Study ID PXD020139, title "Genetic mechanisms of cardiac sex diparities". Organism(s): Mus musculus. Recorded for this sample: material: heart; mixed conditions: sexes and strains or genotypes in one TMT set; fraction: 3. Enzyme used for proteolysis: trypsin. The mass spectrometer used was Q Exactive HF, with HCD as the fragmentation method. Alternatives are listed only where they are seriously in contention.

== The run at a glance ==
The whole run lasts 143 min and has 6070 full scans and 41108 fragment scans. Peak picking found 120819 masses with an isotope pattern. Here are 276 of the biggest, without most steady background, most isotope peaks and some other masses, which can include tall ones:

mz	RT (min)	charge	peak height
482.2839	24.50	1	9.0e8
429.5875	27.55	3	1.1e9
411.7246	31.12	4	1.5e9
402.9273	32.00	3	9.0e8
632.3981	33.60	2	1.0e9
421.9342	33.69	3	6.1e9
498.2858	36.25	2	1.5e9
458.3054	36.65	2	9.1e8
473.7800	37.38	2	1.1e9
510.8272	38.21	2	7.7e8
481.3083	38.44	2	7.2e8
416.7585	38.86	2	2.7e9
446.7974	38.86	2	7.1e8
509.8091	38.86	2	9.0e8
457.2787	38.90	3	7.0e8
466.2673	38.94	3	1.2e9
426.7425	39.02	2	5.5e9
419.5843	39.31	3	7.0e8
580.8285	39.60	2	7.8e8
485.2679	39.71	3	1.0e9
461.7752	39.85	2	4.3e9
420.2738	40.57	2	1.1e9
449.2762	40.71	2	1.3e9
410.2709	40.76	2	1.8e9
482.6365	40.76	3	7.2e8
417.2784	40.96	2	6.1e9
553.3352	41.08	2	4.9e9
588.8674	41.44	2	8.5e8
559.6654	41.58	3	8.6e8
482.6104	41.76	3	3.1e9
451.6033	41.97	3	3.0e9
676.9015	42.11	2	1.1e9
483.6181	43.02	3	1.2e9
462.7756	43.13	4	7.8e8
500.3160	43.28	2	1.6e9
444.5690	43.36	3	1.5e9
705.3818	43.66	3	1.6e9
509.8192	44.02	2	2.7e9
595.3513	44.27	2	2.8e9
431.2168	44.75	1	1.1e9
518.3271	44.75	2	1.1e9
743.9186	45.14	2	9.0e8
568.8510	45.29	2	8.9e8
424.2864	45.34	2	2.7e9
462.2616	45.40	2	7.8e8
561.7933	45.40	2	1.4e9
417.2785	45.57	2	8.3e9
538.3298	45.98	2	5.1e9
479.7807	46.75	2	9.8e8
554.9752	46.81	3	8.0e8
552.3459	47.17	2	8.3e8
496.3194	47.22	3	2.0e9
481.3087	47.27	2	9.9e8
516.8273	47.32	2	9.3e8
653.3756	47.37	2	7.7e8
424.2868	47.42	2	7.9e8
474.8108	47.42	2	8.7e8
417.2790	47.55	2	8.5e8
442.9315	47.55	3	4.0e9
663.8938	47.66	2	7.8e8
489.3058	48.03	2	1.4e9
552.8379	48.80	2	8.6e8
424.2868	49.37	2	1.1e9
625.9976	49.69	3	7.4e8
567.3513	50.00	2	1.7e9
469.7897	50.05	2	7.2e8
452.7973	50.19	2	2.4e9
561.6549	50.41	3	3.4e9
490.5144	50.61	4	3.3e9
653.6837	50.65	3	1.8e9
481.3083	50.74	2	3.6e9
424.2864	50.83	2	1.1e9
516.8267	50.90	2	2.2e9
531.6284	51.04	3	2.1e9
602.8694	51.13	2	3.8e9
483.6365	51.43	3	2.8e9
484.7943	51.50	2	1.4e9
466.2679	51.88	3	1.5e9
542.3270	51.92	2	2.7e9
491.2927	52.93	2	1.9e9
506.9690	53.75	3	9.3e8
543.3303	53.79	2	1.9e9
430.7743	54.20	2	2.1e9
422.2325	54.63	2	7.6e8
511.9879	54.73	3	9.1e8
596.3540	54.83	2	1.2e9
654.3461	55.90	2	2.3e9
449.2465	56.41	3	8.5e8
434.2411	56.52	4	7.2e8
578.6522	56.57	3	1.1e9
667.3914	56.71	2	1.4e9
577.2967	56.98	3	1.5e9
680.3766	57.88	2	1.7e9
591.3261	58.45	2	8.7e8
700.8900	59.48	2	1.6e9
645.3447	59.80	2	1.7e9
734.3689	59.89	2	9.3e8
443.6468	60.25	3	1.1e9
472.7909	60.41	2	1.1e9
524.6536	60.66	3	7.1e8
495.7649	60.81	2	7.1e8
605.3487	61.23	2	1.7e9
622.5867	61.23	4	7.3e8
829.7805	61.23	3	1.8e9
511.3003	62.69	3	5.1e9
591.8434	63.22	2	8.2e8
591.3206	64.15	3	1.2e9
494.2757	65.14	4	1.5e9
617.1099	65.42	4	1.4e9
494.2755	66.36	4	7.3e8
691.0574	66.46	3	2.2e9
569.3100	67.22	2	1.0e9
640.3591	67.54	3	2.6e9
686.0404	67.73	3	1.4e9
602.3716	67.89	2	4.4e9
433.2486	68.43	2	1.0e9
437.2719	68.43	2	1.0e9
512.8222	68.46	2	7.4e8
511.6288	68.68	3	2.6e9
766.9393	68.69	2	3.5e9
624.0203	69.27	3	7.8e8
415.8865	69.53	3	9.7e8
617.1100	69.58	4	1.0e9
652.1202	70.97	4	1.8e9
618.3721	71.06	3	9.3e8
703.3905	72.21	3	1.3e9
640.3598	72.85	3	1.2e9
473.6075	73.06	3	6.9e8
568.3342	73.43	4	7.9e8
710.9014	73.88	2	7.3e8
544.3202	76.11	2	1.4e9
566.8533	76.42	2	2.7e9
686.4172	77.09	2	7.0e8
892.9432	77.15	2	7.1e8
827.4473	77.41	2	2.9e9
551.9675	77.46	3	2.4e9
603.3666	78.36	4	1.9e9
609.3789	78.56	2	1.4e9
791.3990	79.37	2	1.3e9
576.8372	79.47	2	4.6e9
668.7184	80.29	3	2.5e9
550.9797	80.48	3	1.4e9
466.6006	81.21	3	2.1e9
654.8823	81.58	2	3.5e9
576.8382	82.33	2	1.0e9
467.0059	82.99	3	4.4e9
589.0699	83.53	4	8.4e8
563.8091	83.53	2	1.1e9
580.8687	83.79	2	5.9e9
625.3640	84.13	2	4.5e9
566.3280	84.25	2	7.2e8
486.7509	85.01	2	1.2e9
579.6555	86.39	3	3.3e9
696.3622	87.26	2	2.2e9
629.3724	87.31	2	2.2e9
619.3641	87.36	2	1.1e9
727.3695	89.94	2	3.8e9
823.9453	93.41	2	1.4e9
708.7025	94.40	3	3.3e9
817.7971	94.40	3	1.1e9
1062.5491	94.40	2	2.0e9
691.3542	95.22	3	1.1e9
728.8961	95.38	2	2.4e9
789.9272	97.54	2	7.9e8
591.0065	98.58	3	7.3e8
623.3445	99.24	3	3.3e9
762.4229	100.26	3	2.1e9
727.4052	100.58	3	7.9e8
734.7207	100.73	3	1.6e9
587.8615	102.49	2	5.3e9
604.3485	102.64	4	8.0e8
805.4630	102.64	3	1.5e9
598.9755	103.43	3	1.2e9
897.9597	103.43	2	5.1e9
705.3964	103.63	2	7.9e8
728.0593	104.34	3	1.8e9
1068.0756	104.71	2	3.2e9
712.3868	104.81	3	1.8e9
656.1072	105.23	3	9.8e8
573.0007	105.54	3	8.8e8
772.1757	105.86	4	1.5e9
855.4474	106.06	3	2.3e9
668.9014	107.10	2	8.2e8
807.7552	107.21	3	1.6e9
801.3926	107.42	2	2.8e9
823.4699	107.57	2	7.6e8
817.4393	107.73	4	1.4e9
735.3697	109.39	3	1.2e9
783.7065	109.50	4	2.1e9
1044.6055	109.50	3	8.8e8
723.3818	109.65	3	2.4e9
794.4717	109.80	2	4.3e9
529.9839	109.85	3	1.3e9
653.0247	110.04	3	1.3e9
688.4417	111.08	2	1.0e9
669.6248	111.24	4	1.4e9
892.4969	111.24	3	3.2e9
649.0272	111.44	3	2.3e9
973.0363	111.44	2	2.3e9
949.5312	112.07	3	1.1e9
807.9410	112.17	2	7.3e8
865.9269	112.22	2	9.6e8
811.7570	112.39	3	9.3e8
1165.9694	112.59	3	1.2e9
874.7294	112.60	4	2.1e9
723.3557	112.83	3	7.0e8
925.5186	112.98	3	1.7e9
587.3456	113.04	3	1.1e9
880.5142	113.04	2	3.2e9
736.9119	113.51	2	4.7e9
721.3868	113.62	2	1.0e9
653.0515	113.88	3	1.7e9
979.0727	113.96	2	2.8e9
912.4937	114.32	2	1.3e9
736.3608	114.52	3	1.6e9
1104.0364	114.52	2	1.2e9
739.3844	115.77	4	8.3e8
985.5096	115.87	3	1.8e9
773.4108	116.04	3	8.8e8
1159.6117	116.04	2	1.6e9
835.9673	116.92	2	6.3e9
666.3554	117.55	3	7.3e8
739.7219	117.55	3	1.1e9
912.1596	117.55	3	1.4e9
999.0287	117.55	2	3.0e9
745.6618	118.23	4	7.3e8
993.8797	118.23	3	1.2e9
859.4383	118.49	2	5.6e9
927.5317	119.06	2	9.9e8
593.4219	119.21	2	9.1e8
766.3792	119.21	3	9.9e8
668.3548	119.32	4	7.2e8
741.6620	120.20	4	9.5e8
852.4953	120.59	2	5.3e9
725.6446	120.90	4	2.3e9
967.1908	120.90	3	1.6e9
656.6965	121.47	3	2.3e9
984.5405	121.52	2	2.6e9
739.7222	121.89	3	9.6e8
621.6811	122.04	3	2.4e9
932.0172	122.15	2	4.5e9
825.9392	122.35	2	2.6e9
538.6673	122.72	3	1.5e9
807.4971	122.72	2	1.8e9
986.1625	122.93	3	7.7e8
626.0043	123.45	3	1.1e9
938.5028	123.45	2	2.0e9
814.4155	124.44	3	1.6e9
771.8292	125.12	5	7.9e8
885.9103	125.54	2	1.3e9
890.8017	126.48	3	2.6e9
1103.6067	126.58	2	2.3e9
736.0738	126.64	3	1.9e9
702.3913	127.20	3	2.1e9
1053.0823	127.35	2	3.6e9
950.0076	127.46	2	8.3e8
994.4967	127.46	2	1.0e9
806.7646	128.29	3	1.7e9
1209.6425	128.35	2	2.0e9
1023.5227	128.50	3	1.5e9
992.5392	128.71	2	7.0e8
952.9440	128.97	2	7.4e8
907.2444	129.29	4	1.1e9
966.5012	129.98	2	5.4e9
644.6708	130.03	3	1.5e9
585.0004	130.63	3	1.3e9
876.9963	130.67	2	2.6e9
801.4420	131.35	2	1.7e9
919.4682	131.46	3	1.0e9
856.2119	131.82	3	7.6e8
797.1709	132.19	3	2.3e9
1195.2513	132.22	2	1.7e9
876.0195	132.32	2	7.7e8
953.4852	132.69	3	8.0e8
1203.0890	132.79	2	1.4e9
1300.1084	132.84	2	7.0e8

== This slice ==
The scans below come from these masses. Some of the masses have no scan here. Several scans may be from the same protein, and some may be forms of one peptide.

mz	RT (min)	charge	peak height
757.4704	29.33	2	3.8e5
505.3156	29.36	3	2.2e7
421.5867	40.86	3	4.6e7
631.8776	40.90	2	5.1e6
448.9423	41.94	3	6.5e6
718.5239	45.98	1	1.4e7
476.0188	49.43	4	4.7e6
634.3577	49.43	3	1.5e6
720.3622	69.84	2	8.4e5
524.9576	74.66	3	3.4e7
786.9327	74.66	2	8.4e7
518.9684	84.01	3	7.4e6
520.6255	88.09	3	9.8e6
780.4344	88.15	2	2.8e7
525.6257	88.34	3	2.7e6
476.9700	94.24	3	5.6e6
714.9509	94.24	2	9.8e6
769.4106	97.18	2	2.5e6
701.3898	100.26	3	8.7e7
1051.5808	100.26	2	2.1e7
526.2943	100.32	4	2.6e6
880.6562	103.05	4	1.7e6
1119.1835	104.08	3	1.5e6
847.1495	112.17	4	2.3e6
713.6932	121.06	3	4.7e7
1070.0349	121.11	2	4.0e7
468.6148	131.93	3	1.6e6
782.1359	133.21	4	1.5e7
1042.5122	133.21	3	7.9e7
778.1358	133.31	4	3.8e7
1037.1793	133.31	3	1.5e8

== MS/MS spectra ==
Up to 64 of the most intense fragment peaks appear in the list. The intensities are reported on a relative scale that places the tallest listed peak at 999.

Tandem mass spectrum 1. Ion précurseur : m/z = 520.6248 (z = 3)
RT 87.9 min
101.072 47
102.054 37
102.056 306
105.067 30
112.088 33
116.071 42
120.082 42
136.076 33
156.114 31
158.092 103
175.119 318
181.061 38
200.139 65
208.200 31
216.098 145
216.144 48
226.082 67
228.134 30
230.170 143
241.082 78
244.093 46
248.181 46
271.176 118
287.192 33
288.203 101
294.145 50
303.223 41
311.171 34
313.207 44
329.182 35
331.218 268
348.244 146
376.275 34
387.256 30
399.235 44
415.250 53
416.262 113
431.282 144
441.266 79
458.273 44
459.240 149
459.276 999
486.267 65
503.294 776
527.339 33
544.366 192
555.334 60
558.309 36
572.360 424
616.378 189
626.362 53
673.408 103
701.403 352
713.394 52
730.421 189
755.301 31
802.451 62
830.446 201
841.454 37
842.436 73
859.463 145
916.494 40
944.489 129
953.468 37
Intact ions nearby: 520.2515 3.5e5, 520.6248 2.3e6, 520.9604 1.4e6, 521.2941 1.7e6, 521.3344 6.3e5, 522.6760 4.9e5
Identified fragments: 101.072 imm. Q, 102.056 imm. E, 112.088 imm. R-NH3, 158.092 y1-NH3, 175.119 y1, 200.139 int NI-CO, 216.098 int SQ, 226.082 int EN-H2O, 228.134 int NI, 230.170 tag ion, 244.093 int EN, 271.176 y2-NH3, 288.203 y2, 303.223 a1, 311.171 int ISQ-H2O, 329.182 int ISQ, 331.218 b1, 399.235 y3-NH3, 416.262 y3, 431.282 a2, 441.266 b2-H2O, 459.276 b2, 486.267 y4-NH3, 503.294 y4, 544.366 a3, 555.334 b3-NH3, 572.360 b3, 616.378 y5, 673.408 a4, 701.403 b4, 713.394 y6-NH3, 730.421 y6, 802.451 a5, 830.446 b5, 841.454 y7-H2O, 842.436 y7-NH3, 859.463 y7, 916.494 a6, 944.489 b6
Top candidate: (+229.16)-TQLEENISQLR, secure
Protein: MICOS complex subunit Mic26 (Apoo, Q9DCZ4)

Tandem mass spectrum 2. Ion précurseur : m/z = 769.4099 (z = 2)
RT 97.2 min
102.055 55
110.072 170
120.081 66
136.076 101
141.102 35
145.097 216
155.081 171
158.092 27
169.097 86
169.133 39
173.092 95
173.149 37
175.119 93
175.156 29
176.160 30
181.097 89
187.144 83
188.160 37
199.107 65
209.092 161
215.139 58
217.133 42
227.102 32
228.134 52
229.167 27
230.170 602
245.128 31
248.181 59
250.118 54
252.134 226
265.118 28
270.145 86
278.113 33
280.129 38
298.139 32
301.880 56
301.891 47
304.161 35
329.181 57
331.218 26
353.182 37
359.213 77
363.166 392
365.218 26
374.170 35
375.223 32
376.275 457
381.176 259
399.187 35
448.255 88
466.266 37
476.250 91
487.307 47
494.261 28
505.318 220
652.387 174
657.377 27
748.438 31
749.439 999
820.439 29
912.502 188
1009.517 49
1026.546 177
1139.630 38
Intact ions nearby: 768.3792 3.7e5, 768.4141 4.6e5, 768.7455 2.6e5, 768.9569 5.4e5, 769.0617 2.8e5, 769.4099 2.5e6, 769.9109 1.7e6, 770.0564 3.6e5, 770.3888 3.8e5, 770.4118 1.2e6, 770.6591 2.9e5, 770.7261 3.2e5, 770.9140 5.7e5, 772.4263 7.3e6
Identified fragments: 102.055 a1, 120.081 imm. F, 136.076 imm. Y, 141.102 int PA-CO, 145.097 int AT-CO, 155.081 int AT-H2O, 169.097 int PA, 173.092 int AT, 187.144 int TI-CO, 199.107 a2, 209.092 b2-H2O, 215.139 int TI, 217.133 int PF-CO, 227.102 b2, 228.134 int IN, 230.170 tag ion, 245.128 int PF, 250.118 int NY-CO, 270.145 a3, 278.113 int NY, 280.129 b3-H2O, 298.139 b3, 329.181 int TIN, 374.170 int PFE, 376.275 y1, 381.176 b4-H2O, 399.187 b4, 487.307 y2-H2O, 494.261 b5-H2O, 505.318 y2, 652.387 y3, 749.439 y4, 912.502 y5, 1009.517 y6-NH3, 1026.546 y6, 1139.630 y7
Top candidate: EPATINYPFEK(+229.16), secure
Protein: NADH dehydrogenase [ubiquinone] iron-sulfur protein 8, mitochondrial (Ndufs8, Q8K3J1)

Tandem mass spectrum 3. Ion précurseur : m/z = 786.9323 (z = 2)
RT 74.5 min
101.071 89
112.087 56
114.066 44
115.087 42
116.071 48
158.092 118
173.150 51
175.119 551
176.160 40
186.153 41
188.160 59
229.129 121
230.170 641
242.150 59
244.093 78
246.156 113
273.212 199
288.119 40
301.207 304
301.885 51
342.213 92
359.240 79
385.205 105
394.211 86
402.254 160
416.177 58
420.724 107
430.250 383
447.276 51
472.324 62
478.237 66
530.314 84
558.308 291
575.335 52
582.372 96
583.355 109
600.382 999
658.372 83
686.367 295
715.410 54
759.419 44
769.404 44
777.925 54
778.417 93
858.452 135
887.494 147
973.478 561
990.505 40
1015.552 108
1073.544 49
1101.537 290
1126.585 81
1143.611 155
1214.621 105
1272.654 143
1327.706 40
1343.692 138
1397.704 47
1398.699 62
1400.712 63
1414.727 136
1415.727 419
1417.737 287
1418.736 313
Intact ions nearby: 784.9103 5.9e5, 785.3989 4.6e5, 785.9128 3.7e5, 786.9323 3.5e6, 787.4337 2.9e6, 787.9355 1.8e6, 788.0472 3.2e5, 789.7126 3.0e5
Identified fragments: 101.071 imm. Q, 112.087 imm. R-NH3, 158.092 y1-NH3, 175.119 y1, 229.129 y2-NH3, 230.170 tag ion, 242.150 int QL, 244.093 int DQ, 246.156 y2, 273.212 a1, 288.119 int TAD, 301.207 b1, 342.213 y3-NH3, 359.240 y3, 402.254 a2, 416.177 int QTAD, 430.250 b2, 472.324 y4, 530.314 a3, 558.308 b3, 583.355 y5-NH3, 600.382 y5, 658.372 a4, 686.367 b4, 715.410 y6, 769.404 b5-H2O, 777.925 prec-H2O^2+, 778.417 prec-NH3^2+, 858.452 b6, 887.494 y8, 973.478 b7, 1015.552 y9, 1073.544 a8, 1101.537 b8, 1126.585 y10-NH3, 1143.611 y10, 1214.621 b9, 1272.654 y11, 1327.706 b10
Top candidate: (+229.16)-AEQQTADQLLAR, secure
Protein: Laminin subunit gamma-1 (Lamc1, P02468)

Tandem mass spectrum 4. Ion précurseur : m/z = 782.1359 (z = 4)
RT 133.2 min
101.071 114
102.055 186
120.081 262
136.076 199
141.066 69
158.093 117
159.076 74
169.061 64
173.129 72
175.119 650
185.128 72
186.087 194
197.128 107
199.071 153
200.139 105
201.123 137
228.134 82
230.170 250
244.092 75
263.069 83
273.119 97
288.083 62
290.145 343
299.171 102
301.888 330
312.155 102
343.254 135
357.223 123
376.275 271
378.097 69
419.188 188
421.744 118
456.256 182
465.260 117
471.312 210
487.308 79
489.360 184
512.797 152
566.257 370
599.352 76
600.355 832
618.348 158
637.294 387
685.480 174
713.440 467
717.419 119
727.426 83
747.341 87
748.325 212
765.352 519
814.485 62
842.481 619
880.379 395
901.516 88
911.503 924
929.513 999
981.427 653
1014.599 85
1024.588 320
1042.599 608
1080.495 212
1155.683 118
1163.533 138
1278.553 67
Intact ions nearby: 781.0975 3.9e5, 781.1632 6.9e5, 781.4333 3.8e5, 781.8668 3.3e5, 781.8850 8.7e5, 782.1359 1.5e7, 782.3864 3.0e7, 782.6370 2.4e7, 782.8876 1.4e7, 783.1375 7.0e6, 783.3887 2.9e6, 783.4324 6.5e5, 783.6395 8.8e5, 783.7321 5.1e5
Identified fragments: 101.071 imm. Q, 102.055 imm. E, 120.081 imm. F, 141.066 int GT-H2O, 158.093 y1-NH3, 159.076 int GT, 173.129 int SL-CO, 175.119 y1, 185.128 int IA, 186.087 int AN, 200.139 int NL-CO, 201.123 int SL, 228.134 int NL, 230.170 tag ion, 244.092 int DQ, 263.069 int DM(+15.99), 273.119 y2-NH3, 288.083 int GDD, 290.145 y2, 299.171 int IAN, 343.254 b1, 378.097 int DDM(+15.99), 419.188 y3, 471.312 b2, 566.257 y4, 600.355 b3, 637.294 y5, 713.440 b4, 747.341 y6-H2O, 748.325 y6-NH3, 765.352 y6, 814.485 a5, 842.481 b5, 880.379 y7, 901.516 a6, 911.503 b6-H2O, 929.513 b6, 981.427 y8, 1014.599 a7, 1024.588 b7-H2O, 1042.599 b7, 1080.495 y9, 1155.683 b8, 1163.533 y10-CH4SO, 1278.553 y11-CH4SO
Top candidate: (+229.16)-LQELESLIANLGTGDDM(+15.99)VTDQAFEDR, secure
Protein: Laminin subunit gamma-1 (Lamc1, P02468)

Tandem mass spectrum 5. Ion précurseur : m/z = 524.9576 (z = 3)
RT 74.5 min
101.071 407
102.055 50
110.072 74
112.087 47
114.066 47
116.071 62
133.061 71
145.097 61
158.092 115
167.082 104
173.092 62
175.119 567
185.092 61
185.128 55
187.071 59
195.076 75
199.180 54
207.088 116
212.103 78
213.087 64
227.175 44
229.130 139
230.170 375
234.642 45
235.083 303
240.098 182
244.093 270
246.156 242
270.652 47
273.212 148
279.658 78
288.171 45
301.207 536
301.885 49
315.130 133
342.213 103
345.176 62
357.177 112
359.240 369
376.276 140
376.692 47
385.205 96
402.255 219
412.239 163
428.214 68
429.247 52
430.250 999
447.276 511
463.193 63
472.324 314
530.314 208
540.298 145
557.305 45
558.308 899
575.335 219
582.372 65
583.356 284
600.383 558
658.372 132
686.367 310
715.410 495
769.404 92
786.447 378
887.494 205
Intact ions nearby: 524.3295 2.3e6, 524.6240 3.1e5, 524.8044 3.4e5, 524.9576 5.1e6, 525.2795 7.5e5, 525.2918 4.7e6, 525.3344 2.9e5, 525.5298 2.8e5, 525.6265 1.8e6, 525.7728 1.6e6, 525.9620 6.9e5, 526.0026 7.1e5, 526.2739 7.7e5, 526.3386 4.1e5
Same neutral mass as scan 3, in a different charge state and at about the same time. Recurring here: that scan's b4, y1, y2, y3, y4, y5, y6 and y8.
Identified fragments: 101.071 imm. Q, 102.055 imm. E, 112.087 imm. R-NH3, 145.097 int TA-CO, 158.092 y1-NH3, 173.092 int TA, 175.119 y1, 185.128 int LA, 187.071 int AD, 199.180 int LL-CO, 227.175 int LL, 229.130 y2-NH3, 230.170 tag ion, 244.093 int DQ, 246.156 y2, 273.212 a1, 301.207 b1, 315.130 int ADQ, 342.213 y3-NH3, 357.177 int DQL, 359.240 y3, 402.255 a2, 412.239 b2-H2O, 428.214 int ADQL, 430.250 b2, 472.324 y4, 530.314 a3, 540.298 b3-H2O, 558.308 b3, 583.356 y5-NH3, 600.383 y5, 658.372 a4, 686.367 b4, 715.410 y6, 769.404 b5-H2O, 786.447 y7, 887.494 y8
Top candidate: (+229.16)-AEQQTADQLLAR, secure
Protein: Laminin subunit gamma-1 (Lamc1, P02468)

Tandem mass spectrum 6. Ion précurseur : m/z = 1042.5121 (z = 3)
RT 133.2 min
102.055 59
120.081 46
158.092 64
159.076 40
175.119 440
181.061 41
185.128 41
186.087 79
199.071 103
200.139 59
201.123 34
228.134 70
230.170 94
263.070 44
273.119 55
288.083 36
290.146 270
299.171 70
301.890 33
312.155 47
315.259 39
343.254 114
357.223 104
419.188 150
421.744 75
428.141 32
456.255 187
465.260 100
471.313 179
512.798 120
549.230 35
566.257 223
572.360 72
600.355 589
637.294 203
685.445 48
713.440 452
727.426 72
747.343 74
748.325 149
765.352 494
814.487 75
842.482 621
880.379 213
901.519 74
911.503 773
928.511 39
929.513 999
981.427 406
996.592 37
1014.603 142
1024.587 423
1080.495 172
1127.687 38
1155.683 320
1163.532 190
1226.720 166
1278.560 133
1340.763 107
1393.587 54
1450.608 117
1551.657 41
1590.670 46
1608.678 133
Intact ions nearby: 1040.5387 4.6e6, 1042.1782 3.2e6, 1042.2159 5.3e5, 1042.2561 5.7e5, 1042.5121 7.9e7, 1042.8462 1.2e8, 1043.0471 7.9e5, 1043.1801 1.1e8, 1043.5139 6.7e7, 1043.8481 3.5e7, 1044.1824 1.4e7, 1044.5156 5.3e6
The same neutral mass as scan 4, in a different charge state and at about the same time. Recurring here: scan 4's y2, y3, y4, y5, y6, y7, y8 and y9.
Identified fragments: 102.055 imm. E, 120.081 imm. F, 158.092 y1-NH3, 159.076 int GT, 175.119 y1, 185.128 int IA, 186.087 int AN, 200.139 int NL-CO, 201.123 int SL, 228.134 int NL, 230.170 tag ion, 263.070 int DM(+15.99), 273.119 y2-NH3, 288.083 int GDD, 290.146 y2, 299.171 int IAN, 315.259 a1, 343.254 b1, 419.188 y3, 471.313 b2, 549.230 y4-NH3, 566.257 y4, 572.360 a3, 600.355 b3, 637.294 y5, 685.445 a4, 713.440 b4, 747.343 y6-H2O, 748.325 y6-NH3, 765.352 y6, 814.487 a5, 842.482 b5, 880.379 y7, 901.519 a6, 911.503 b6-H2O, 929.513 b6, 981.427 y8, 1024.587 b7-H2O, 1080.495 y9, 1127.687 a8, 1155.683 b8, 1163.532 y10-CH4SO, 1226.720 b9, 1278.560 y11-CH4SO, 1340.763 b10, 1393.587 y12-CH4SO, 1450.608 y13-CH4SO, 1551.657 y14-CH4SO, 1608.678 y15-CH4SO
Top candidate: (+229.16)-LQELESLIANLGTGDDM(+15.99)VTDQAFEDR, secure
Protein: Laminin subunit gamma-1 (Lamc1, P02468)

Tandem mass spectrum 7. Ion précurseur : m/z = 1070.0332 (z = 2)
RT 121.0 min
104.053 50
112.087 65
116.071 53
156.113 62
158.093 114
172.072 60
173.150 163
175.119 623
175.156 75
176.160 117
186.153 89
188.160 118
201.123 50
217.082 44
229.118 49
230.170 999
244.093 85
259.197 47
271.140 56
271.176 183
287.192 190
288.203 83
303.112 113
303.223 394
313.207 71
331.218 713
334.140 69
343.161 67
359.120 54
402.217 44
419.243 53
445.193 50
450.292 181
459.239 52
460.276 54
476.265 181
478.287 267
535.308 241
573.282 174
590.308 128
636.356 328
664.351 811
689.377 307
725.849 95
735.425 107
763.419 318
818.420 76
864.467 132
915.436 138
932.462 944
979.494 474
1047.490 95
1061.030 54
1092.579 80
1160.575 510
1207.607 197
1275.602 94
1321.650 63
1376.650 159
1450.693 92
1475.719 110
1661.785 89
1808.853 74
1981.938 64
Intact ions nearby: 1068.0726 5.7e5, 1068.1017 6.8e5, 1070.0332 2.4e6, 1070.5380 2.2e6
Identified fragments: 104.053 imm. M, 112.087 imm. R-NH3, 158.093 y1-NH3, 172.072 int NG, 175.119 y1, 201.123 int VT, 217.082 int TD, 229.118 int EV, 230.170 tag ion, 244.093 int NE, 271.140 int VNG, 271.176 y2-NH3, 288.203 y2, 303.112 int NGM, 303.223 a1, 331.218 b1, 334.140 int FGE, 343.161 int LDN, 359.120 int DNE, 402.217 y3-NH3, 419.243 y3, 445.193 int EVTD, 450.292 a2, 459.239 y4-NH3, 460.276 b2-H2O, 476.265 y4, 478.287 b2, 535.308 b3, 573.282 y5-NH3, 590.308 y5, 636.356 a4, 664.351 b4, 689.377 y6, 735.425 a5, 763.419 b5, 818.420 y7, 864.467 b6, 915.436 y8-NH3, 932.462 y8, 979.494 b7, 1047.490 y9, 1061.030 prec-H2O^2+, 1092.579 b8, 1160.575 y10, 1207.607 b9, 1275.602 y11, 1321.650 b10, 1376.650 y12, 1450.693 b11, 1475.719 y13, 1661.785 y15, 1808.853 y16
Top candidate: (+229.16)-TFGEVTDLDNEVNGMLR, secure
Protein: Laminin subunit gamma-1 (Lamc1, P02468)

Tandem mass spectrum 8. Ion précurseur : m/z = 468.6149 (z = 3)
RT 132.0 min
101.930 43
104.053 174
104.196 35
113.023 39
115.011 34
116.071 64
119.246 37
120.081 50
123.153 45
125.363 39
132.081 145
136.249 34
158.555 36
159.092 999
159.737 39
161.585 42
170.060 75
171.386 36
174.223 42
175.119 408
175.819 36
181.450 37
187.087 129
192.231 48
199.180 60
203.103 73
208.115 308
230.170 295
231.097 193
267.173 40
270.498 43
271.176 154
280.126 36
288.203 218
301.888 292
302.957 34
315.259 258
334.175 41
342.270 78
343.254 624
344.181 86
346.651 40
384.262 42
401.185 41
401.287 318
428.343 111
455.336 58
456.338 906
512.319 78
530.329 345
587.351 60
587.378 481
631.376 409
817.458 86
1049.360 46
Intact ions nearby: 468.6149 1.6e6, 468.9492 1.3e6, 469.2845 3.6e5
Identified fragments: 104.053 imm. M, 159.092 imm. W, 175.119 y1, 203.103 int TE-CO, 230.170 tag ion, 231.097 int TE, 271.176 y2-NH3, 288.203 y2, 315.259 a1, 343.254 b1, 344.181 int TEL, 384.262 y3-NH3, 401.287 y3, 428.343 a2, 456.338 b2, 512.319 y4-H2O, 530.329 y4, 587.378 b3, 631.376 y5, 817.458 y6
Top candidate: (+229.16)-ILMWTELIR, secure
Protein: NADH dehydrogenase [ubiquinone] iron-sulfur protein 8, mitochondrial (Ndufs8, Q8K3J1)

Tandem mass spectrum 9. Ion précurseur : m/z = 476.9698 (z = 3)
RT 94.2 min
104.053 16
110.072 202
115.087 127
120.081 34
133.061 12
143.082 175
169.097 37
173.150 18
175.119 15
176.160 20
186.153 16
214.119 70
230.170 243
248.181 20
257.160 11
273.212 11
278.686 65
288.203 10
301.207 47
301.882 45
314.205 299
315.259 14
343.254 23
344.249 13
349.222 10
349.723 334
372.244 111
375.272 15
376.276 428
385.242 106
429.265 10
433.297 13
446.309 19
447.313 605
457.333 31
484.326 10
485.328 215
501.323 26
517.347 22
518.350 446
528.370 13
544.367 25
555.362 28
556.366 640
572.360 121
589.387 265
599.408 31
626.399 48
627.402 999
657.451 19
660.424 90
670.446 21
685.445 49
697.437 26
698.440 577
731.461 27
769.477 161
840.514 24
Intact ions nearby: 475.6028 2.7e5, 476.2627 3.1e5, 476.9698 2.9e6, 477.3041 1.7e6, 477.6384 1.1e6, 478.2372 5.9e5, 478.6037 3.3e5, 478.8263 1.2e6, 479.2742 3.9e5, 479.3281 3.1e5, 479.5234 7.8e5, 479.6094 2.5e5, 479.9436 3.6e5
Identified fragments: 115.087 int AA-CO, 143.082 int AA, 214.119 int AAA, 230.170 tag ion, 273.212 a1, 301.207 b1, 344.249 a2, 372.244 b2, 376.276 y1, 447.313 y2, 457.333 a3, 485.328 b3, 501.323 y3-NH3, 518.350 y3, 528.370 a4, 556.366 b4, 572.360 y4-NH3, 589.387 y4, 599.408 a5, 627.402 b5, 660.424 y5, 670.446 a6, 698.440 b6, 731.461 y6, 769.477 b7, 840.514 b8
Top candidate: (+229.16)-AAIAAAAAAAAK(+229.16), secure
Protein: a variant or close relative of Large ribosomal subunit protein eL14 (Rpl14, Q9CR57)

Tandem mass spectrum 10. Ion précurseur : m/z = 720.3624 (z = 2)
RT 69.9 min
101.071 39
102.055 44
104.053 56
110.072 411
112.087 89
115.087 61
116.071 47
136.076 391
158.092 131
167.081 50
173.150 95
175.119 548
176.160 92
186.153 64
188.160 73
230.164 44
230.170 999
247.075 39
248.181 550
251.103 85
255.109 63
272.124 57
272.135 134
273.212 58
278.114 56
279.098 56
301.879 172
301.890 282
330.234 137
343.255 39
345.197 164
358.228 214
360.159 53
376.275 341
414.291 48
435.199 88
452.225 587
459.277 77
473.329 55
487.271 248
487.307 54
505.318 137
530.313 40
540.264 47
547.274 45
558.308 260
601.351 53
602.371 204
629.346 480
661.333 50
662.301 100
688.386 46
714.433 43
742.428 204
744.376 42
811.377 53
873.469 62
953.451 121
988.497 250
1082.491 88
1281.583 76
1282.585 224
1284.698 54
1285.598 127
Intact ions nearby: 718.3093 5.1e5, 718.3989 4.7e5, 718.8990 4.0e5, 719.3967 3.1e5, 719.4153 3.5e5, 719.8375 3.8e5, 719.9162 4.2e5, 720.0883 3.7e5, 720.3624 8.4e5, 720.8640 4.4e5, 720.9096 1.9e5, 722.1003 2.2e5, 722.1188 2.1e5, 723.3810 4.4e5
Identified fragments: 101.071 imm. Q, 102.055 imm. E, 104.053 imm. M, 112.087 imm. R-NH3, 136.076 imm. Y, 158.092 y1-NH3, 175.119 y1, 230.170 tag ion, 247.075 int MD, 251.103 int DY-CO, 272.124 int EAA, 272.135 y2-NH3, 278.114 int YN, 279.098 int DY, 330.234 a1, 358.228 b1, 360.159 int IMD, 435.199 y3-NH3, 452.225 y3, 459.277 a2, 487.271 b2, 530.313 a3, 558.308 b3, 601.351 a4, 629.346 b4, 714.433 a5, 742.428 b5, 811.377 y6, 873.469 b6, 953.451 y8, 988.497 b7, 1082.491 y9
Top candidate: (+229.16)-QEAAIMDYNR, secure
Protein: Laminin subunit gamma-1 (Lamc1, P02468)

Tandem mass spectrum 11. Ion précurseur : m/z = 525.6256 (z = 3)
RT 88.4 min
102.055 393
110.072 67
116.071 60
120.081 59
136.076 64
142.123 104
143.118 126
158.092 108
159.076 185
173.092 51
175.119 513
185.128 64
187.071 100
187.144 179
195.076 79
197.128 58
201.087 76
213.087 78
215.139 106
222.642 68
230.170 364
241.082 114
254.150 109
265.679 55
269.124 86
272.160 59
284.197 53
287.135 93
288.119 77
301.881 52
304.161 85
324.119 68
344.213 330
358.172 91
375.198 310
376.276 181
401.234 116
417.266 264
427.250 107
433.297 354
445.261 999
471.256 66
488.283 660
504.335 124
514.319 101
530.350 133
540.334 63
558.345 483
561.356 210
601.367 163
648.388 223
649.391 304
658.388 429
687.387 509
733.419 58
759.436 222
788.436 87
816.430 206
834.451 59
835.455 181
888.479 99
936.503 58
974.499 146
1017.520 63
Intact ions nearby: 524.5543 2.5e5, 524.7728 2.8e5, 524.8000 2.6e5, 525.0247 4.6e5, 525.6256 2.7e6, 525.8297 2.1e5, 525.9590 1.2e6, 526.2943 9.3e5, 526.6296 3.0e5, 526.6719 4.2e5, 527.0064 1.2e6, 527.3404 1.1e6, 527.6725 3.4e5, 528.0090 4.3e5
Identified fragments: 102.055 imm. E, 158.092 y1-NH3, 159.076 int TG, 173.092 int AE-CO, 175.119 y1, 185.128 int LA, 187.144 int TI-CO, 197.128 int TI-H2O, 201.087 int AE, 215.139 int TI, 230.170 tag ion, 254.150 int TGI-H2O, 272.160 int TGI, 284.197 int GIL, 287.135 y2-NH3, 288.119 int ETG, 304.161 y2, 344.213 b1, 358.172 y3-NH3, 375.198 y3, 417.266 a2, 427.250 b2-H2O, 445.261 b2, 471.256 y4-NH3, 488.283 y4, 530.350 a3, 540.334 b3-H2O, 558.345 b3, 601.367 y5, 658.388 y6, 687.387 b4, 759.436 y7, 788.436 a5, 816.430 b5, 888.479 y8, 974.499 b7, 1017.520 y9
Top candidate: (+229.16)-NTIEETGILAER, secure
Protein: Laminin subunit gamma-1 (Lamc1, P02468)

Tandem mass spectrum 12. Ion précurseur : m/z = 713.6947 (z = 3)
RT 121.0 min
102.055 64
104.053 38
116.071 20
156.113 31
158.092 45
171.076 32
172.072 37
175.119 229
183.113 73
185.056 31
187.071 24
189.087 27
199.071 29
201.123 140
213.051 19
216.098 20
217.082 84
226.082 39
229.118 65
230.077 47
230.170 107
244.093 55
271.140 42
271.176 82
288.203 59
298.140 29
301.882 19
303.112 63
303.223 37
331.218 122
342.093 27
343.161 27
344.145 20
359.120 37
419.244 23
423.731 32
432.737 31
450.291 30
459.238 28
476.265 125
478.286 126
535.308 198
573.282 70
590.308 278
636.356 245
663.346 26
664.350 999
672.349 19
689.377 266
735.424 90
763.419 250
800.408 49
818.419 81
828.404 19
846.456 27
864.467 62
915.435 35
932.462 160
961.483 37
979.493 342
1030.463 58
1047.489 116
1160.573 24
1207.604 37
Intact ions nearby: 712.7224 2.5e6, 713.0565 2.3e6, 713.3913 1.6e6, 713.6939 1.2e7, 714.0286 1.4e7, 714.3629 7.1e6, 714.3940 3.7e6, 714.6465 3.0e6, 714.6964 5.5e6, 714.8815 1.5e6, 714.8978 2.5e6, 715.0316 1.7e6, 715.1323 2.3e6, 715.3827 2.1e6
The same neutral mass as scan 7, in a different charge state and at about the same time. The peaks in common include that scan's y3, y4, y5, y6, y7, y8, y9 and y10.
Identified fragments: 102.055 imm. E, 104.053 imm. M, 158.092 y1-NH3, 172.072 int NG, 175.119 y1, 183.113 int VT-H2O, 187.071 int GE, 189.087 int TD-CO, 199.071 int TD-H2O, 201.123 int VT, 216.098 int NE-CO, 217.082 int TD, 226.082 int NE-H2O, 229.118 int EV, 230.077 int DN, 230.170 tag ion, 244.093 int NE, 271.140 int VNG, 271.176 y2-NH3, 288.203 y2, 303.112 int NGM, 303.223 a1, 331.218 b1, 343.161 int LDN, 344.145 int DLD, 359.120 int DNE, 419.244 y3, 450.291 a2, 459.238 y4-NH3, 476.265 y4, 478.286 b2, 535.308 b3, 573.282 y5-NH3, 590.308 y5, 636.356 a4, 664.350 b4, 672.349 y6-NH3, 689.377 y6, 735.424 a5, 763.419 b5, 800.408 y7-H2O, 818.419 y7, 846.456 b6-H2O, 864.467 b6, 915.435 y8-NH3, 932.462 y8, 961.483 b7-H2O, 979.493 b7, 1030.463 y9-NH3, 1047.489 y9, 1160.573 y10, 1207.604 b9
Top candidate: (+229.16)-TFGEVTDLDNEVNGMLR, secure
Protein: Laminin subunit gamma-1 (Lamc1, P02468)

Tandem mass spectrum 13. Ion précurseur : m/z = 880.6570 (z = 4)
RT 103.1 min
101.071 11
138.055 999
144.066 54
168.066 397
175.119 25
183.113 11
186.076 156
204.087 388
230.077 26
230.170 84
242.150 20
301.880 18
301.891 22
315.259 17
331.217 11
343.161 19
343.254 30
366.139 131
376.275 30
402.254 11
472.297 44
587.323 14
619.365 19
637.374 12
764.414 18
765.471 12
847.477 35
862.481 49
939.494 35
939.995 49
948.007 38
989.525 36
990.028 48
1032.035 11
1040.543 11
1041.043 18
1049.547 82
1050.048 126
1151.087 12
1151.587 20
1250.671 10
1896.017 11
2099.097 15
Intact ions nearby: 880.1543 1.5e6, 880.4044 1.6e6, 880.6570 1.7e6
Identified fragments: 138.055 HexNAc fragment oxonium, 144.066 HexNAc fragment oxonium, 168.066 HexNAc-2H2O oxonium, 175.119 y1, 186.076 HexNAc-H2O oxonium, 204.087 HexNAc oxonium, 230.170 tag ion, 331.217 b1, 366.139 HexHexNAc oxonium, 402.254 b2, 948.007 Y0^2+, 1049.547 Y1^2+, 1050.048 Y1^2+ 13C, 1151.087 Y2^2+, 1151.587 Y2^2+ 13C, 1250.671 y11
Top candidate: (+229.16)-TAN(+1622.58)ETSAEAYNLLLR with an M+2 precursor, probable
Protein: Laminin subunit gamma-1 (Lamc1, P02468)

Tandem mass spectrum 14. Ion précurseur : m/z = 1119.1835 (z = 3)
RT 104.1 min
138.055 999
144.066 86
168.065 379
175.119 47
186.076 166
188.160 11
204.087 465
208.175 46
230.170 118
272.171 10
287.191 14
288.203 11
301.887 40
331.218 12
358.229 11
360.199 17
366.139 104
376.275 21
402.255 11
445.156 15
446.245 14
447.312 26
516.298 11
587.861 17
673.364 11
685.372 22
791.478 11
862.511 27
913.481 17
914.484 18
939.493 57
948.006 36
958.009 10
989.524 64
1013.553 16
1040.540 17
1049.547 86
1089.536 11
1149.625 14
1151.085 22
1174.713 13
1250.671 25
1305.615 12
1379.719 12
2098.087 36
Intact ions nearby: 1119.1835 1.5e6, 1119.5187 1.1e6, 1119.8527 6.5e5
Identified fragments: 138.055 HexNAc fragment oxonium, 144.066 HexNAc fragment oxonium, 168.065 HexNAc-2H2O oxonium, 175.119 y1, 186.076 HexNAc-H2O oxonium, 204.087 HexNAc oxonium, 230.170 tag ion, 288.203 y2, 331.218 b1, 366.139 HexHexNAc oxonium, 402.255 b2, 516.298 b3, 791.478 y6, 862.511 y7, 948.006 Y0^2+, 1049.547 Y1^2+, 1149.625 y10, 1151.085 Y2^2+, 1250.671 y11, 1379.719 y12, 2098.087 Y1
Top candidate: (+229.16)-TAN(+1460.53)ETSAEAYNLLLR, probable
Protein: Laminin subunit gamma-1 (Lamc1, P02468)

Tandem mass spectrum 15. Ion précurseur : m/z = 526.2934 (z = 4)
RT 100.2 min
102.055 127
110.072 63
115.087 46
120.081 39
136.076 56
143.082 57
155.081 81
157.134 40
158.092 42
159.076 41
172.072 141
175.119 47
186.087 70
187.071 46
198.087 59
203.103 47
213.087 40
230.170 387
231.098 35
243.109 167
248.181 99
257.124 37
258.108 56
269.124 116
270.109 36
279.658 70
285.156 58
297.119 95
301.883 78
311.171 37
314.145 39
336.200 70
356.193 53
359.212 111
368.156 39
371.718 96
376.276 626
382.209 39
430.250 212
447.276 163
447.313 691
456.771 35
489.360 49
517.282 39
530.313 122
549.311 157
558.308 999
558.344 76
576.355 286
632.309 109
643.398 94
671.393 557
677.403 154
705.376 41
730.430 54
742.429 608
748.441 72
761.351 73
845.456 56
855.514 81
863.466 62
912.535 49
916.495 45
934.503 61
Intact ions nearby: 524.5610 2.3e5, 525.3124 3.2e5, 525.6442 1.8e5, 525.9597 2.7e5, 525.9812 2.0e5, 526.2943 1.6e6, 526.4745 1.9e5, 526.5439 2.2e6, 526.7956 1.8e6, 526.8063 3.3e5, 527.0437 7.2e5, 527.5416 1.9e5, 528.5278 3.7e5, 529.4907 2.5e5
Identified fragments: 102.055 imm. E, 115.087 int AA-CO, 143.082 int AA, 158.092 int NA-CO, 159.076 int AD-CO, 172.072 int GN, 186.087 int NA, 187.071 int AD, 203.103 int TE-CO, 213.087 int TE-H2O, 230.170 tag ion, 231.098 int TE, 243.109 int GNA, 257.124 int NAA, 258.108 int AAD, 285.156 int LGN, 314.145 int GNAA, 356.193 int ALGN, 359.212 b1, 376.276 y1, 430.250 b2, 447.313 y2, 530.313 a3, 558.308 b3, 558.344 y3-H2O, 576.355 y3, 643.398 a4, 671.393 b4, 677.403 y4, 730.430 y5-H2O, 742.429 b5, 748.441 y5, 845.456 y6-H2O, 855.514 b6, 863.466 y6, 912.535 b7, 916.495 y7-H2O, 934.503 y7
Top candidate: (+229.16)-EAQLALGNAAADATEAK(+229.16), secure
Protein: Laminin subunit gamma-1 (Lamc1, P02468)

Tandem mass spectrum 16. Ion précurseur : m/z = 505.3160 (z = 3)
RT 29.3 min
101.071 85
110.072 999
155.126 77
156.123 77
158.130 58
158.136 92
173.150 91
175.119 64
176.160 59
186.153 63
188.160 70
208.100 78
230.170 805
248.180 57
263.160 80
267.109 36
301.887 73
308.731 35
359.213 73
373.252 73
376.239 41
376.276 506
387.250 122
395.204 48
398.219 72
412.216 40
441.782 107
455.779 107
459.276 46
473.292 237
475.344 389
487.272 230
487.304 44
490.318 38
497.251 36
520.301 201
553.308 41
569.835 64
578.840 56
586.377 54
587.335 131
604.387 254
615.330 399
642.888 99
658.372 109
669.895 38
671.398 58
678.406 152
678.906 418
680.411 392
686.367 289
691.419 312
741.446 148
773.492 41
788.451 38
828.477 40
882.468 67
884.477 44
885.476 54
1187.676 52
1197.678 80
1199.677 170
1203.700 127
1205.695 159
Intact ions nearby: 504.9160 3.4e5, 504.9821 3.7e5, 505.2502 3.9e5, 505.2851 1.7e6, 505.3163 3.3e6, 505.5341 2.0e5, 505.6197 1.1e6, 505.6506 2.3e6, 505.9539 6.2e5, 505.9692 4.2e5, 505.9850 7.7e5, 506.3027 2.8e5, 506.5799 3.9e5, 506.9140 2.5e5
Identified fragments: 110.072 imm. H, 230.170 tag ion, 376.276 y1, 387.250 b3^2+, 455.779 b4^2+, 475.344 y2, 520.301 b5^2+, 569.835 b6^2+, 586.377 y3-H2O, 604.387 y3, 741.446 y4, 773.492 b3
Top candidate: (+229.16)-GK(+229.16)EHEVK(+229.16), probable
Protein: Laminin subunit gamma-1 (Lamc1, P02468)
Further peaks fit a co-eluting peptide: (+229.16)-EQQAHSEVK(+229.16) (3+), giving 487.272 b2, 615.330 b3, 686.367 b4, 691.419 y4, 828.477 y5

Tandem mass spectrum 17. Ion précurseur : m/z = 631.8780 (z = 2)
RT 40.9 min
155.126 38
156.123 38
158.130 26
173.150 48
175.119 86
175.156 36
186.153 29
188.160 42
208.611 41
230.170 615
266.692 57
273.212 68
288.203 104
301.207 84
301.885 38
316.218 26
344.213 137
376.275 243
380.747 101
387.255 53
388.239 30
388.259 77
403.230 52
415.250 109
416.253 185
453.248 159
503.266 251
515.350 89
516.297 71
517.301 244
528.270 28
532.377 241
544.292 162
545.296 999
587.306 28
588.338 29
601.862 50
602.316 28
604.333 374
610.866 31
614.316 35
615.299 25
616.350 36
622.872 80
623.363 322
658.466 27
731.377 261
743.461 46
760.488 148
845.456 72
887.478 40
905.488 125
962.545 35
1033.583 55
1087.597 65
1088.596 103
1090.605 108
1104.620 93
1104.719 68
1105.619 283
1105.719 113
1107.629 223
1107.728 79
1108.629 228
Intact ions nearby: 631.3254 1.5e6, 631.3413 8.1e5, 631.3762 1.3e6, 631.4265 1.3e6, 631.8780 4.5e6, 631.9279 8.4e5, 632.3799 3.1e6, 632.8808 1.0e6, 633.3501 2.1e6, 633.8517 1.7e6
Identified fragments: 230.170 tag ion, 273.212 a1, 301.207 b1, 376.275 y1, 380.747 y4^2+, 388.239 b2, 503.266 b3, 515.350 y2-NH3, 532.377 y2, 616.350 b4, 622.872 prec-H2O^2+, 623.363 prec-NH3^2+, 731.377 b5, 743.461 y4-NH3, 760.488 y4, 887.478 b6, 962.545 y6
Top candidate: (+229.16)-ASDLDRK(+229.16), secure
Protein: Laminin subunit gamma-1 (Lamc1, P02468)

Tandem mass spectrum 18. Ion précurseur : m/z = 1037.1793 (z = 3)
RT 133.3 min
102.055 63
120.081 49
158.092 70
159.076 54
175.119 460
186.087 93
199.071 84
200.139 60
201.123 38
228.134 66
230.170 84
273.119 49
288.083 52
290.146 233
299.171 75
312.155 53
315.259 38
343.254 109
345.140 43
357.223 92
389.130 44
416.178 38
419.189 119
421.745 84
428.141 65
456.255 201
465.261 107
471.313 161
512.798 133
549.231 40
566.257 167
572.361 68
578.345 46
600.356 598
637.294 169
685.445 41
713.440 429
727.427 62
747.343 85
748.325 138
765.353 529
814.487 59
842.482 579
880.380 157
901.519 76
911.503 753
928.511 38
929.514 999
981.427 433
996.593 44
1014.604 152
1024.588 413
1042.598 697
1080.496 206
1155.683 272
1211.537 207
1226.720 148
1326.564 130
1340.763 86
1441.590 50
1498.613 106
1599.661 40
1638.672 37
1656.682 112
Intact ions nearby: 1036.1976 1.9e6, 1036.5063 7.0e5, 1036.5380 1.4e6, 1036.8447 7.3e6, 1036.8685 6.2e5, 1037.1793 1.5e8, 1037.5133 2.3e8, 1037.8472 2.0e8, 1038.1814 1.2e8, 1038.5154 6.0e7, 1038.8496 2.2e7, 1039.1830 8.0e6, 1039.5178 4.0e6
Compared with scan 6, the neutral mass is about 16.00 Da lighter. The peaks in common include that scan's y2, y3, y4, y5, y6, y7, y8 and y9.
Identified fragments: 102.055 imm. E, 120.081 imm. F, 158.092 y1-NH3, 159.076 int GT, 175.119 y1, 186.087 int AN, 200.139 int NL-CO, 201.123 int SL, 228.134 int NL, 230.170 tag ion, 273.119 y2-NH3, 288.083 int GDD, 290.146 y2, 299.171 int IAN, 315.259 a1, 343.254 b1, 345.140 int TDQ, 389.130 int TGDD, 416.178 int TDQA, 419.189 y3, 471.313 b2, 549.231 y4-NH3, 566.257 y4, 572.361 a3, 600.356 b3, 637.294 y5, 685.445 a4, 713.440 b4, 747.343 y6-H2O, 748.325 y6-NH3, 765.353 y6, 814.487 a5, 842.482 b5, 880.380 y7, 901.519 a6, 911.503 b6-H2O, 929.514 b6, 981.427 y8, 1014.604 a7, 1024.588 b7-H2O, 1042.598 b7, 1080.496 y9, 1155.683 b8, 1211.537 y10, 1226.720 b9, 1326.564 y11, 1340.763 b10, 1441.590 y12, 1498.613 y13, 1599.661 y14, 1638.672 y15-H2O, 1656.682 y15
Top candidate: (+229.16)-LQELESLIANLGTGDDMVTDQAFEDR, secure
Protein: Laminin subunit gamma-1 (Lamc1, P02468)

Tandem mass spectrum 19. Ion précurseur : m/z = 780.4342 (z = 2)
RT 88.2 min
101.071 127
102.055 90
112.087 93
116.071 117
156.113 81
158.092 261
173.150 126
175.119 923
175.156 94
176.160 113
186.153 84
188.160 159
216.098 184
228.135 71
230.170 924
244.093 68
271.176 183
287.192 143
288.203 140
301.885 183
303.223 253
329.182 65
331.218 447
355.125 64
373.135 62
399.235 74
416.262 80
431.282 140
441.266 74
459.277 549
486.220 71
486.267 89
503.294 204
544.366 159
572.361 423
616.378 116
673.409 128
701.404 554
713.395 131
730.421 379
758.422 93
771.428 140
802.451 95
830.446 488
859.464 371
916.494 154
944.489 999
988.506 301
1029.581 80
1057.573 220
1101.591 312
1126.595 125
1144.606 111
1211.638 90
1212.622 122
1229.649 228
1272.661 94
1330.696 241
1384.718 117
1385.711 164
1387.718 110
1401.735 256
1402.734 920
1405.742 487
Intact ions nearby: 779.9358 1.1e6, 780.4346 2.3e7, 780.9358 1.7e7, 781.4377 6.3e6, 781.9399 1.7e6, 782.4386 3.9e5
Same neutral mass as scan 1, in a different charge state and at about the same time. The peaks in common include scan 1's b6, y1, y2, y3, y4, y5, y6 and y7.
Identified fragments: 101.071 imm. Q, 102.055 imm. E, 112.087 imm. R-NH3, 158.092 y1-NH3, 175.119 y1, 216.098 int SQ, 228.135 int NI, 230.170 tag ion, 244.093 int EN, 271.176 y2-NH3, 288.203 y2, 303.223 a1, 329.182 int ISQ, 331.218 b1, 355.125 int EEN-H2O, 373.135 int EEN, 399.235 y3-NH3, 416.262 y3, 431.282 a2, 441.266 b2-H2O, 459.277 b2, 486.220 int LEEN, 486.267 y4-NH3, 503.294 y4, 544.366 a3, 572.361 b3, 616.378 y5, 673.409 a4, 701.404 b4, 713.395 y6-NH3, 730.421 y6, 771.428 prec-H2O^2+, 802.451 a5, 830.446 b5, 859.464 y7, 916.494 a6, 944.489 b6, 988.506 y8, 1029.581 a7, 1057.573 b7, 1101.591 y9, 1126.595 b8-H2O, 1144.606 b8, 1211.638 y10-H2O, 1212.622 y10-NH3, 1229.649 y10, 1272.661 b9
Top candidate: (+229.16)-TQLEENISQLR, secure
Protein: MICOS complex subunit Mic26 (Apoo, Q9DCZ4)

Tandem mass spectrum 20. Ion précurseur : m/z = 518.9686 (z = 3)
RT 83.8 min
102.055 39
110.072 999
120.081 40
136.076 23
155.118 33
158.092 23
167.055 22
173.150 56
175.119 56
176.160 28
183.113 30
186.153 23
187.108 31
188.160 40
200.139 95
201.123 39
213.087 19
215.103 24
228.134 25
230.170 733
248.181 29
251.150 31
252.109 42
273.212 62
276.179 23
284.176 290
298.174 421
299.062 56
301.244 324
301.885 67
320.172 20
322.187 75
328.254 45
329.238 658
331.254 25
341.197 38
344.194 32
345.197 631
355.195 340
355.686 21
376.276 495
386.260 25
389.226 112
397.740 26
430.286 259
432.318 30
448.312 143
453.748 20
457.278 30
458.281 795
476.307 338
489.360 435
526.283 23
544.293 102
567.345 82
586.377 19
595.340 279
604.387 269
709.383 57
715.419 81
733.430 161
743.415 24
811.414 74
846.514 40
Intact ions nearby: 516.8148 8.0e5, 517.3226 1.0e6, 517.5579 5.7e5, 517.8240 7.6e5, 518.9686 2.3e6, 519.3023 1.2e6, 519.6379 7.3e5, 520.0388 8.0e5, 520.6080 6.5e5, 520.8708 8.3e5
Identified fragments: 102.055 imm. E, 110.072 imm. H, 200.139 int NL-CO, 228.134 int NL, 230.170 tag ion, 251.150 int IH, 252.109 int HN, 298.174 b3^2+, 345.197 b1, 355.195 b4^2+, 376.276 y1, 430.286 a2, 458.281 b2, 489.360 y2, 567.345 a3, 586.377 y3-H2O, 595.340 b3, 604.387 y3, 709.383 b4, 715.419 y4-H2O, 733.430 y4, 846.514 y5
Top candidate: (+229.16)-DIHNLEDIK(+229.16), secure
Protein: Laminin subunit gamma-1 (Lamc1, P02468)

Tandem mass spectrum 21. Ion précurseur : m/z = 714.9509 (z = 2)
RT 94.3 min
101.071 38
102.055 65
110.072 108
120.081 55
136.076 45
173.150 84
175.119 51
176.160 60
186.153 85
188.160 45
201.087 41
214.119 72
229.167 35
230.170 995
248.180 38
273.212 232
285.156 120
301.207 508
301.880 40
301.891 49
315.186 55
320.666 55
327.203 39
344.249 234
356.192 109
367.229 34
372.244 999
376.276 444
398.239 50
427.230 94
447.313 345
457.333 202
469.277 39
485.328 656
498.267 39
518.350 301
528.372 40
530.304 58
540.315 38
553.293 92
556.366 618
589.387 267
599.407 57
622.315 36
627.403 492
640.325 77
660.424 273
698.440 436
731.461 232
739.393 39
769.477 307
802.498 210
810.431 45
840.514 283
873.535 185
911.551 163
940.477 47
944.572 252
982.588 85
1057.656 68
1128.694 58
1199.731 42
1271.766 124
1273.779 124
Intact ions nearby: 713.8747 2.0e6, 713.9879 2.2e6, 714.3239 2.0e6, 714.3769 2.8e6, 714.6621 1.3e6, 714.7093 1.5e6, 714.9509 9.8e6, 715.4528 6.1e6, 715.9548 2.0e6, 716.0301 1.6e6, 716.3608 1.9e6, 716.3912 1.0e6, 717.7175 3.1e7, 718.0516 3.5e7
Same neutral mass as scan 9, in a different charge state and at about the same time. Recurring here: that scan's b7, b8, y1, y2, y3, y4, y5 and y6.
Identified fragments: 214.119 int AAA, 230.170 tag ion, 273.212 a1, 285.156 int AAAA, 301.207 b1, 327.203 int AIAA, 344.249 a2, 372.244 b2, 376.276 y1, 447.313 y2, 457.333 a3, 485.328 b3, 518.350 y3, 528.372 a4, 556.366 b4, 589.387 y4, 599.407 a5, 627.403 b5, 660.424 y5, 698.440 b6, 731.461 y6, 769.477 b7, 802.498 y7, 840.514 b8, 873.535 y8, 911.551 b9, 944.572 y9, 982.588 b10, 1057.656 y10, 1128.694 y11
Top candidate: (+229.16)-AAIAAAAAAAAK(+229.16), secure
Protein: a variant or close relative of Large ribosomal subunit protein eL14 (Rpl14, Q9CR57)

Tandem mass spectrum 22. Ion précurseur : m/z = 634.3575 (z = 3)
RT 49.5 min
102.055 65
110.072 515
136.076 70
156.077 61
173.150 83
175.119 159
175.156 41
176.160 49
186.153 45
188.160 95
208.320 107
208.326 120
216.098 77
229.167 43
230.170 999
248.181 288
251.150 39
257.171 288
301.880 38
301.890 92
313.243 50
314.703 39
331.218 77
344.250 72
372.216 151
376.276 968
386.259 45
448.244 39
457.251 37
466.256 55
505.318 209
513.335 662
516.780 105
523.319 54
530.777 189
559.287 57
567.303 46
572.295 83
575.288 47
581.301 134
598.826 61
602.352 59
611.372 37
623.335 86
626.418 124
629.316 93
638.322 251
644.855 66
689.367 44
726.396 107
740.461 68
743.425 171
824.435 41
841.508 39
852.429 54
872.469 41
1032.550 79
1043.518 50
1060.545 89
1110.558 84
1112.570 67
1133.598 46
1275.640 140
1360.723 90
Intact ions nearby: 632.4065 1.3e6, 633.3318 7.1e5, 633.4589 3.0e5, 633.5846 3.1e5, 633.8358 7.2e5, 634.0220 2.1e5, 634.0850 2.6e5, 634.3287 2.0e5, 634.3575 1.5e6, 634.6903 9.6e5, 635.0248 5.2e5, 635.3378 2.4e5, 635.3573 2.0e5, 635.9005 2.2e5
Identified fragments: 102.055 imm. E, 110.072 imm. H, 216.098 int TN, 230.170 tag ion, 251.150 int LH, 257.171 y2^2+, 314.703 b3^2+, 372.216 b4^2+, 376.276 y1, 457.251 b6-H2O^2+, 466.256 b6^2+, 513.335 y2, 530.777 b7^2+, 572.295 b8-H2O^2+, 581.301 b8^2+, 611.372 b3-NH3, 626.418 y3, 629.316 b9-H2O^2+, 638.322 b9^2+, 726.396 b4-NH3, 740.461 y4, 743.425 b4, 841.508 y5, 1032.550 a7, 1043.518 b7-NH3, 1060.545 b7, 1275.640 b9
Top candidate: (+229.16)-RLEDTSETNLHK(+229.16), secure
Protein: Ubiquinol-cytochrome c reductase complex assembly factor 5 (Uqcc5, Q8C1Q6)

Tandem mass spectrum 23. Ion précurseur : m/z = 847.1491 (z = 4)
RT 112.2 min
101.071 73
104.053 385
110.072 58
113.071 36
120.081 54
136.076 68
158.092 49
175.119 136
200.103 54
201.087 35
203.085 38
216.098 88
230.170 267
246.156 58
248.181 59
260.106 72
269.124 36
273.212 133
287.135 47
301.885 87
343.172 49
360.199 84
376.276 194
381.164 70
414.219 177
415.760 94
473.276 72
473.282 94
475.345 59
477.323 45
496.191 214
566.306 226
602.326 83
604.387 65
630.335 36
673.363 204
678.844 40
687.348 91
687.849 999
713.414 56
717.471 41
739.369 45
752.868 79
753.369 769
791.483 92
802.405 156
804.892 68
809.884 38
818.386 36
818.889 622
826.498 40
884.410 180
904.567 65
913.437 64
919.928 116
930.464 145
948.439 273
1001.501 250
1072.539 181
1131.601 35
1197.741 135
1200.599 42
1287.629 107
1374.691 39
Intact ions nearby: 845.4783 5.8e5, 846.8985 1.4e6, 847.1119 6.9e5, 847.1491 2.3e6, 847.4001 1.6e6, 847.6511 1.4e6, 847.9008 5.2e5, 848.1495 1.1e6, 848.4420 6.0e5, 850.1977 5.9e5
Identified fragments: 101.071 imm. Q, 104.053 imm. M, 158.092 y1-NH3, 175.119 y1, 200.103 int QA, 201.087 int EA, 203.085 int MA, 216.098 int SQ, 230.170 tag ion, 246.156 y2, 260.106 int MAG, 269.124 int ASQ-H2O, 287.135 int ASQ, 343.172 y3-NH3, 360.199 y3, 415.760 b3^2+, 473.276 b4^2+, 473.282 y4, 566.306 b6^2+, 602.326 y5, 630.335 b7^2+, 673.363 y6, 678.844 b8-H2O^2+, 687.849 b8^2+, 753.369 b9^2+, 802.405 y7, 809.884 b10-H2O^2+, 818.889 b10^2+, 884.410 b11^2+, 913.437 y8-NH3, 919.928 b12^2+, 930.464 y8, 948.439 b13^2+, 1001.501 y9, 1072.539 y10, 1131.601 b6, 1200.599 y11, 1287.629 y12, 1374.691 b8
Top candidate: (+229.16)-K(+229.16)QDDADQDMMMAGMASQAAQEAELNAR with an M+1 precursor, secure
Protein: Laminin subunit gamma-1 (Lamc1, P02468)

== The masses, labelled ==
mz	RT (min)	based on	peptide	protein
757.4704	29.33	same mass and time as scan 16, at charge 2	(+229.16)-GK(+229.16)EHEVK(+229.16)	Lamc1
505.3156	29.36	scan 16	(+229.16)-GK(+229.16)EHEVK(+229.16)	Lamc1
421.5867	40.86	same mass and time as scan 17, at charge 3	(+229.16)-ASDLDRK(+229.16)	Lamc1
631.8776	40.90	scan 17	(+229.16)-ASDLDRK(+229.16)	Lamc1
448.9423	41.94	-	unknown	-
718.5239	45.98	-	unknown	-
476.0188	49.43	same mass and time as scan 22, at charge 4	(+229.16)-RLEDTSETNLHK(+229.16)	Uqcc5
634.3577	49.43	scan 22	(+229.16)-RLEDTSETNLHK(+229.16)	Uqcc5
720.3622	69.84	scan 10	(+229.16)-QEAAIMDYNR	Lamc1
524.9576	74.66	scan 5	(+229.16)-AEQQTADQLLAR	Lamc1
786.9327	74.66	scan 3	(+229.16)-AEQQTADQLLAR	Lamc1
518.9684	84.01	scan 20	(+229.16)-DIHNLEDIK(+229.16)	Lamc1
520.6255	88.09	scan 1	(+229.16)-TQLEENISQLR	Apoo
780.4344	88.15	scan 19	(+229.16)-TQLEENISQLR	Apoo
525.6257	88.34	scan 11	(+229.16)-NTIEETGILAER	Lamc1
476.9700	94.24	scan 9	(+229.16)-AAIAAAAAAAAK(+229.16)	a variant or close relative of Rpl14
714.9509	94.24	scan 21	(+229.16)-AAIAAAAAAAAK(+229.16)	a variant or close relative of Rpl14
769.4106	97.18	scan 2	EPATINYPFEK(+229.16)	Ndufs8
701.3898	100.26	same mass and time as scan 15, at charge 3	(+229.16)-EAQLALGNAAADATEAK(+229.16)	Lamc1
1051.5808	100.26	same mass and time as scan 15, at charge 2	(+229.16)-EAQLALGNAAADATEAK(+229.16)	Lamc1
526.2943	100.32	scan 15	(+229.16)-EAQLALGNAAADATEAK(+229.16)	Lamc1
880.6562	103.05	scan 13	(+229.16)-TAN(+1622.58)ETSAEAYNLLLR with an M+2 precursor	Lamc1
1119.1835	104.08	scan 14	(+229.16)-TAN(+1460.53)ETSAEAYNLLLR	Lamc1
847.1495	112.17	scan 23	(+229.16)-K(+229.16)QDDADQDMMMAGMASQAAQEAELNAR with an M+1 precursor	Lamc1
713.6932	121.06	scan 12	(+229.16)-TFGEVTDLDNEVNGMLR	Lamc1
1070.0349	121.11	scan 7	(+229.16)-TFGEVTDLDNEVNGMLR	Lamc1
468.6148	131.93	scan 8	(+229.16)-ILMWTELIR	Ndufs8
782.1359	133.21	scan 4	(+229.16)-LQELESLIANLGTGDDM(+15.99)VTDQAFEDR	Lamc1
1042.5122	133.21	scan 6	(+229.16)-LQELESLIANLGTGDDM(+15.99)VTDQAFEDR	Lamc1
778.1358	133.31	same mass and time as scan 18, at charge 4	(+229.16)-LQELESLIANLGTGDDMVTDQAFEDR	Lamc1
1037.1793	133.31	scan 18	(+229.16)-LQELESLIANLGTGDDMVTDQAFEDR	Lamc1

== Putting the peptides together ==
- Scans 2 and 8: 2 peptides of NADH dehydrogenase [ubiquinone] iron-sulfur protein 8, mitochondrial (Ndufs8, Q8K3J1). These scans cover residues 60-68 and 80-90 of its 212 residues.
- Scans 3, 4, 5, 6, 7, 10, 11, 12, 13, 14, 15, 16, 17, 18, 20 and 23: 11 peptides of Laminin subunit gamma-1 (Lamc1, P02468). These scans cover residues 1047-1072, 1120-1131, 1201-1215, 1314-1320, 1328-1339, 1405-1421, 1448-1464, 1476-1502, 1549-1555, 1566-1575 and 1583-1591 of its 1607 residues.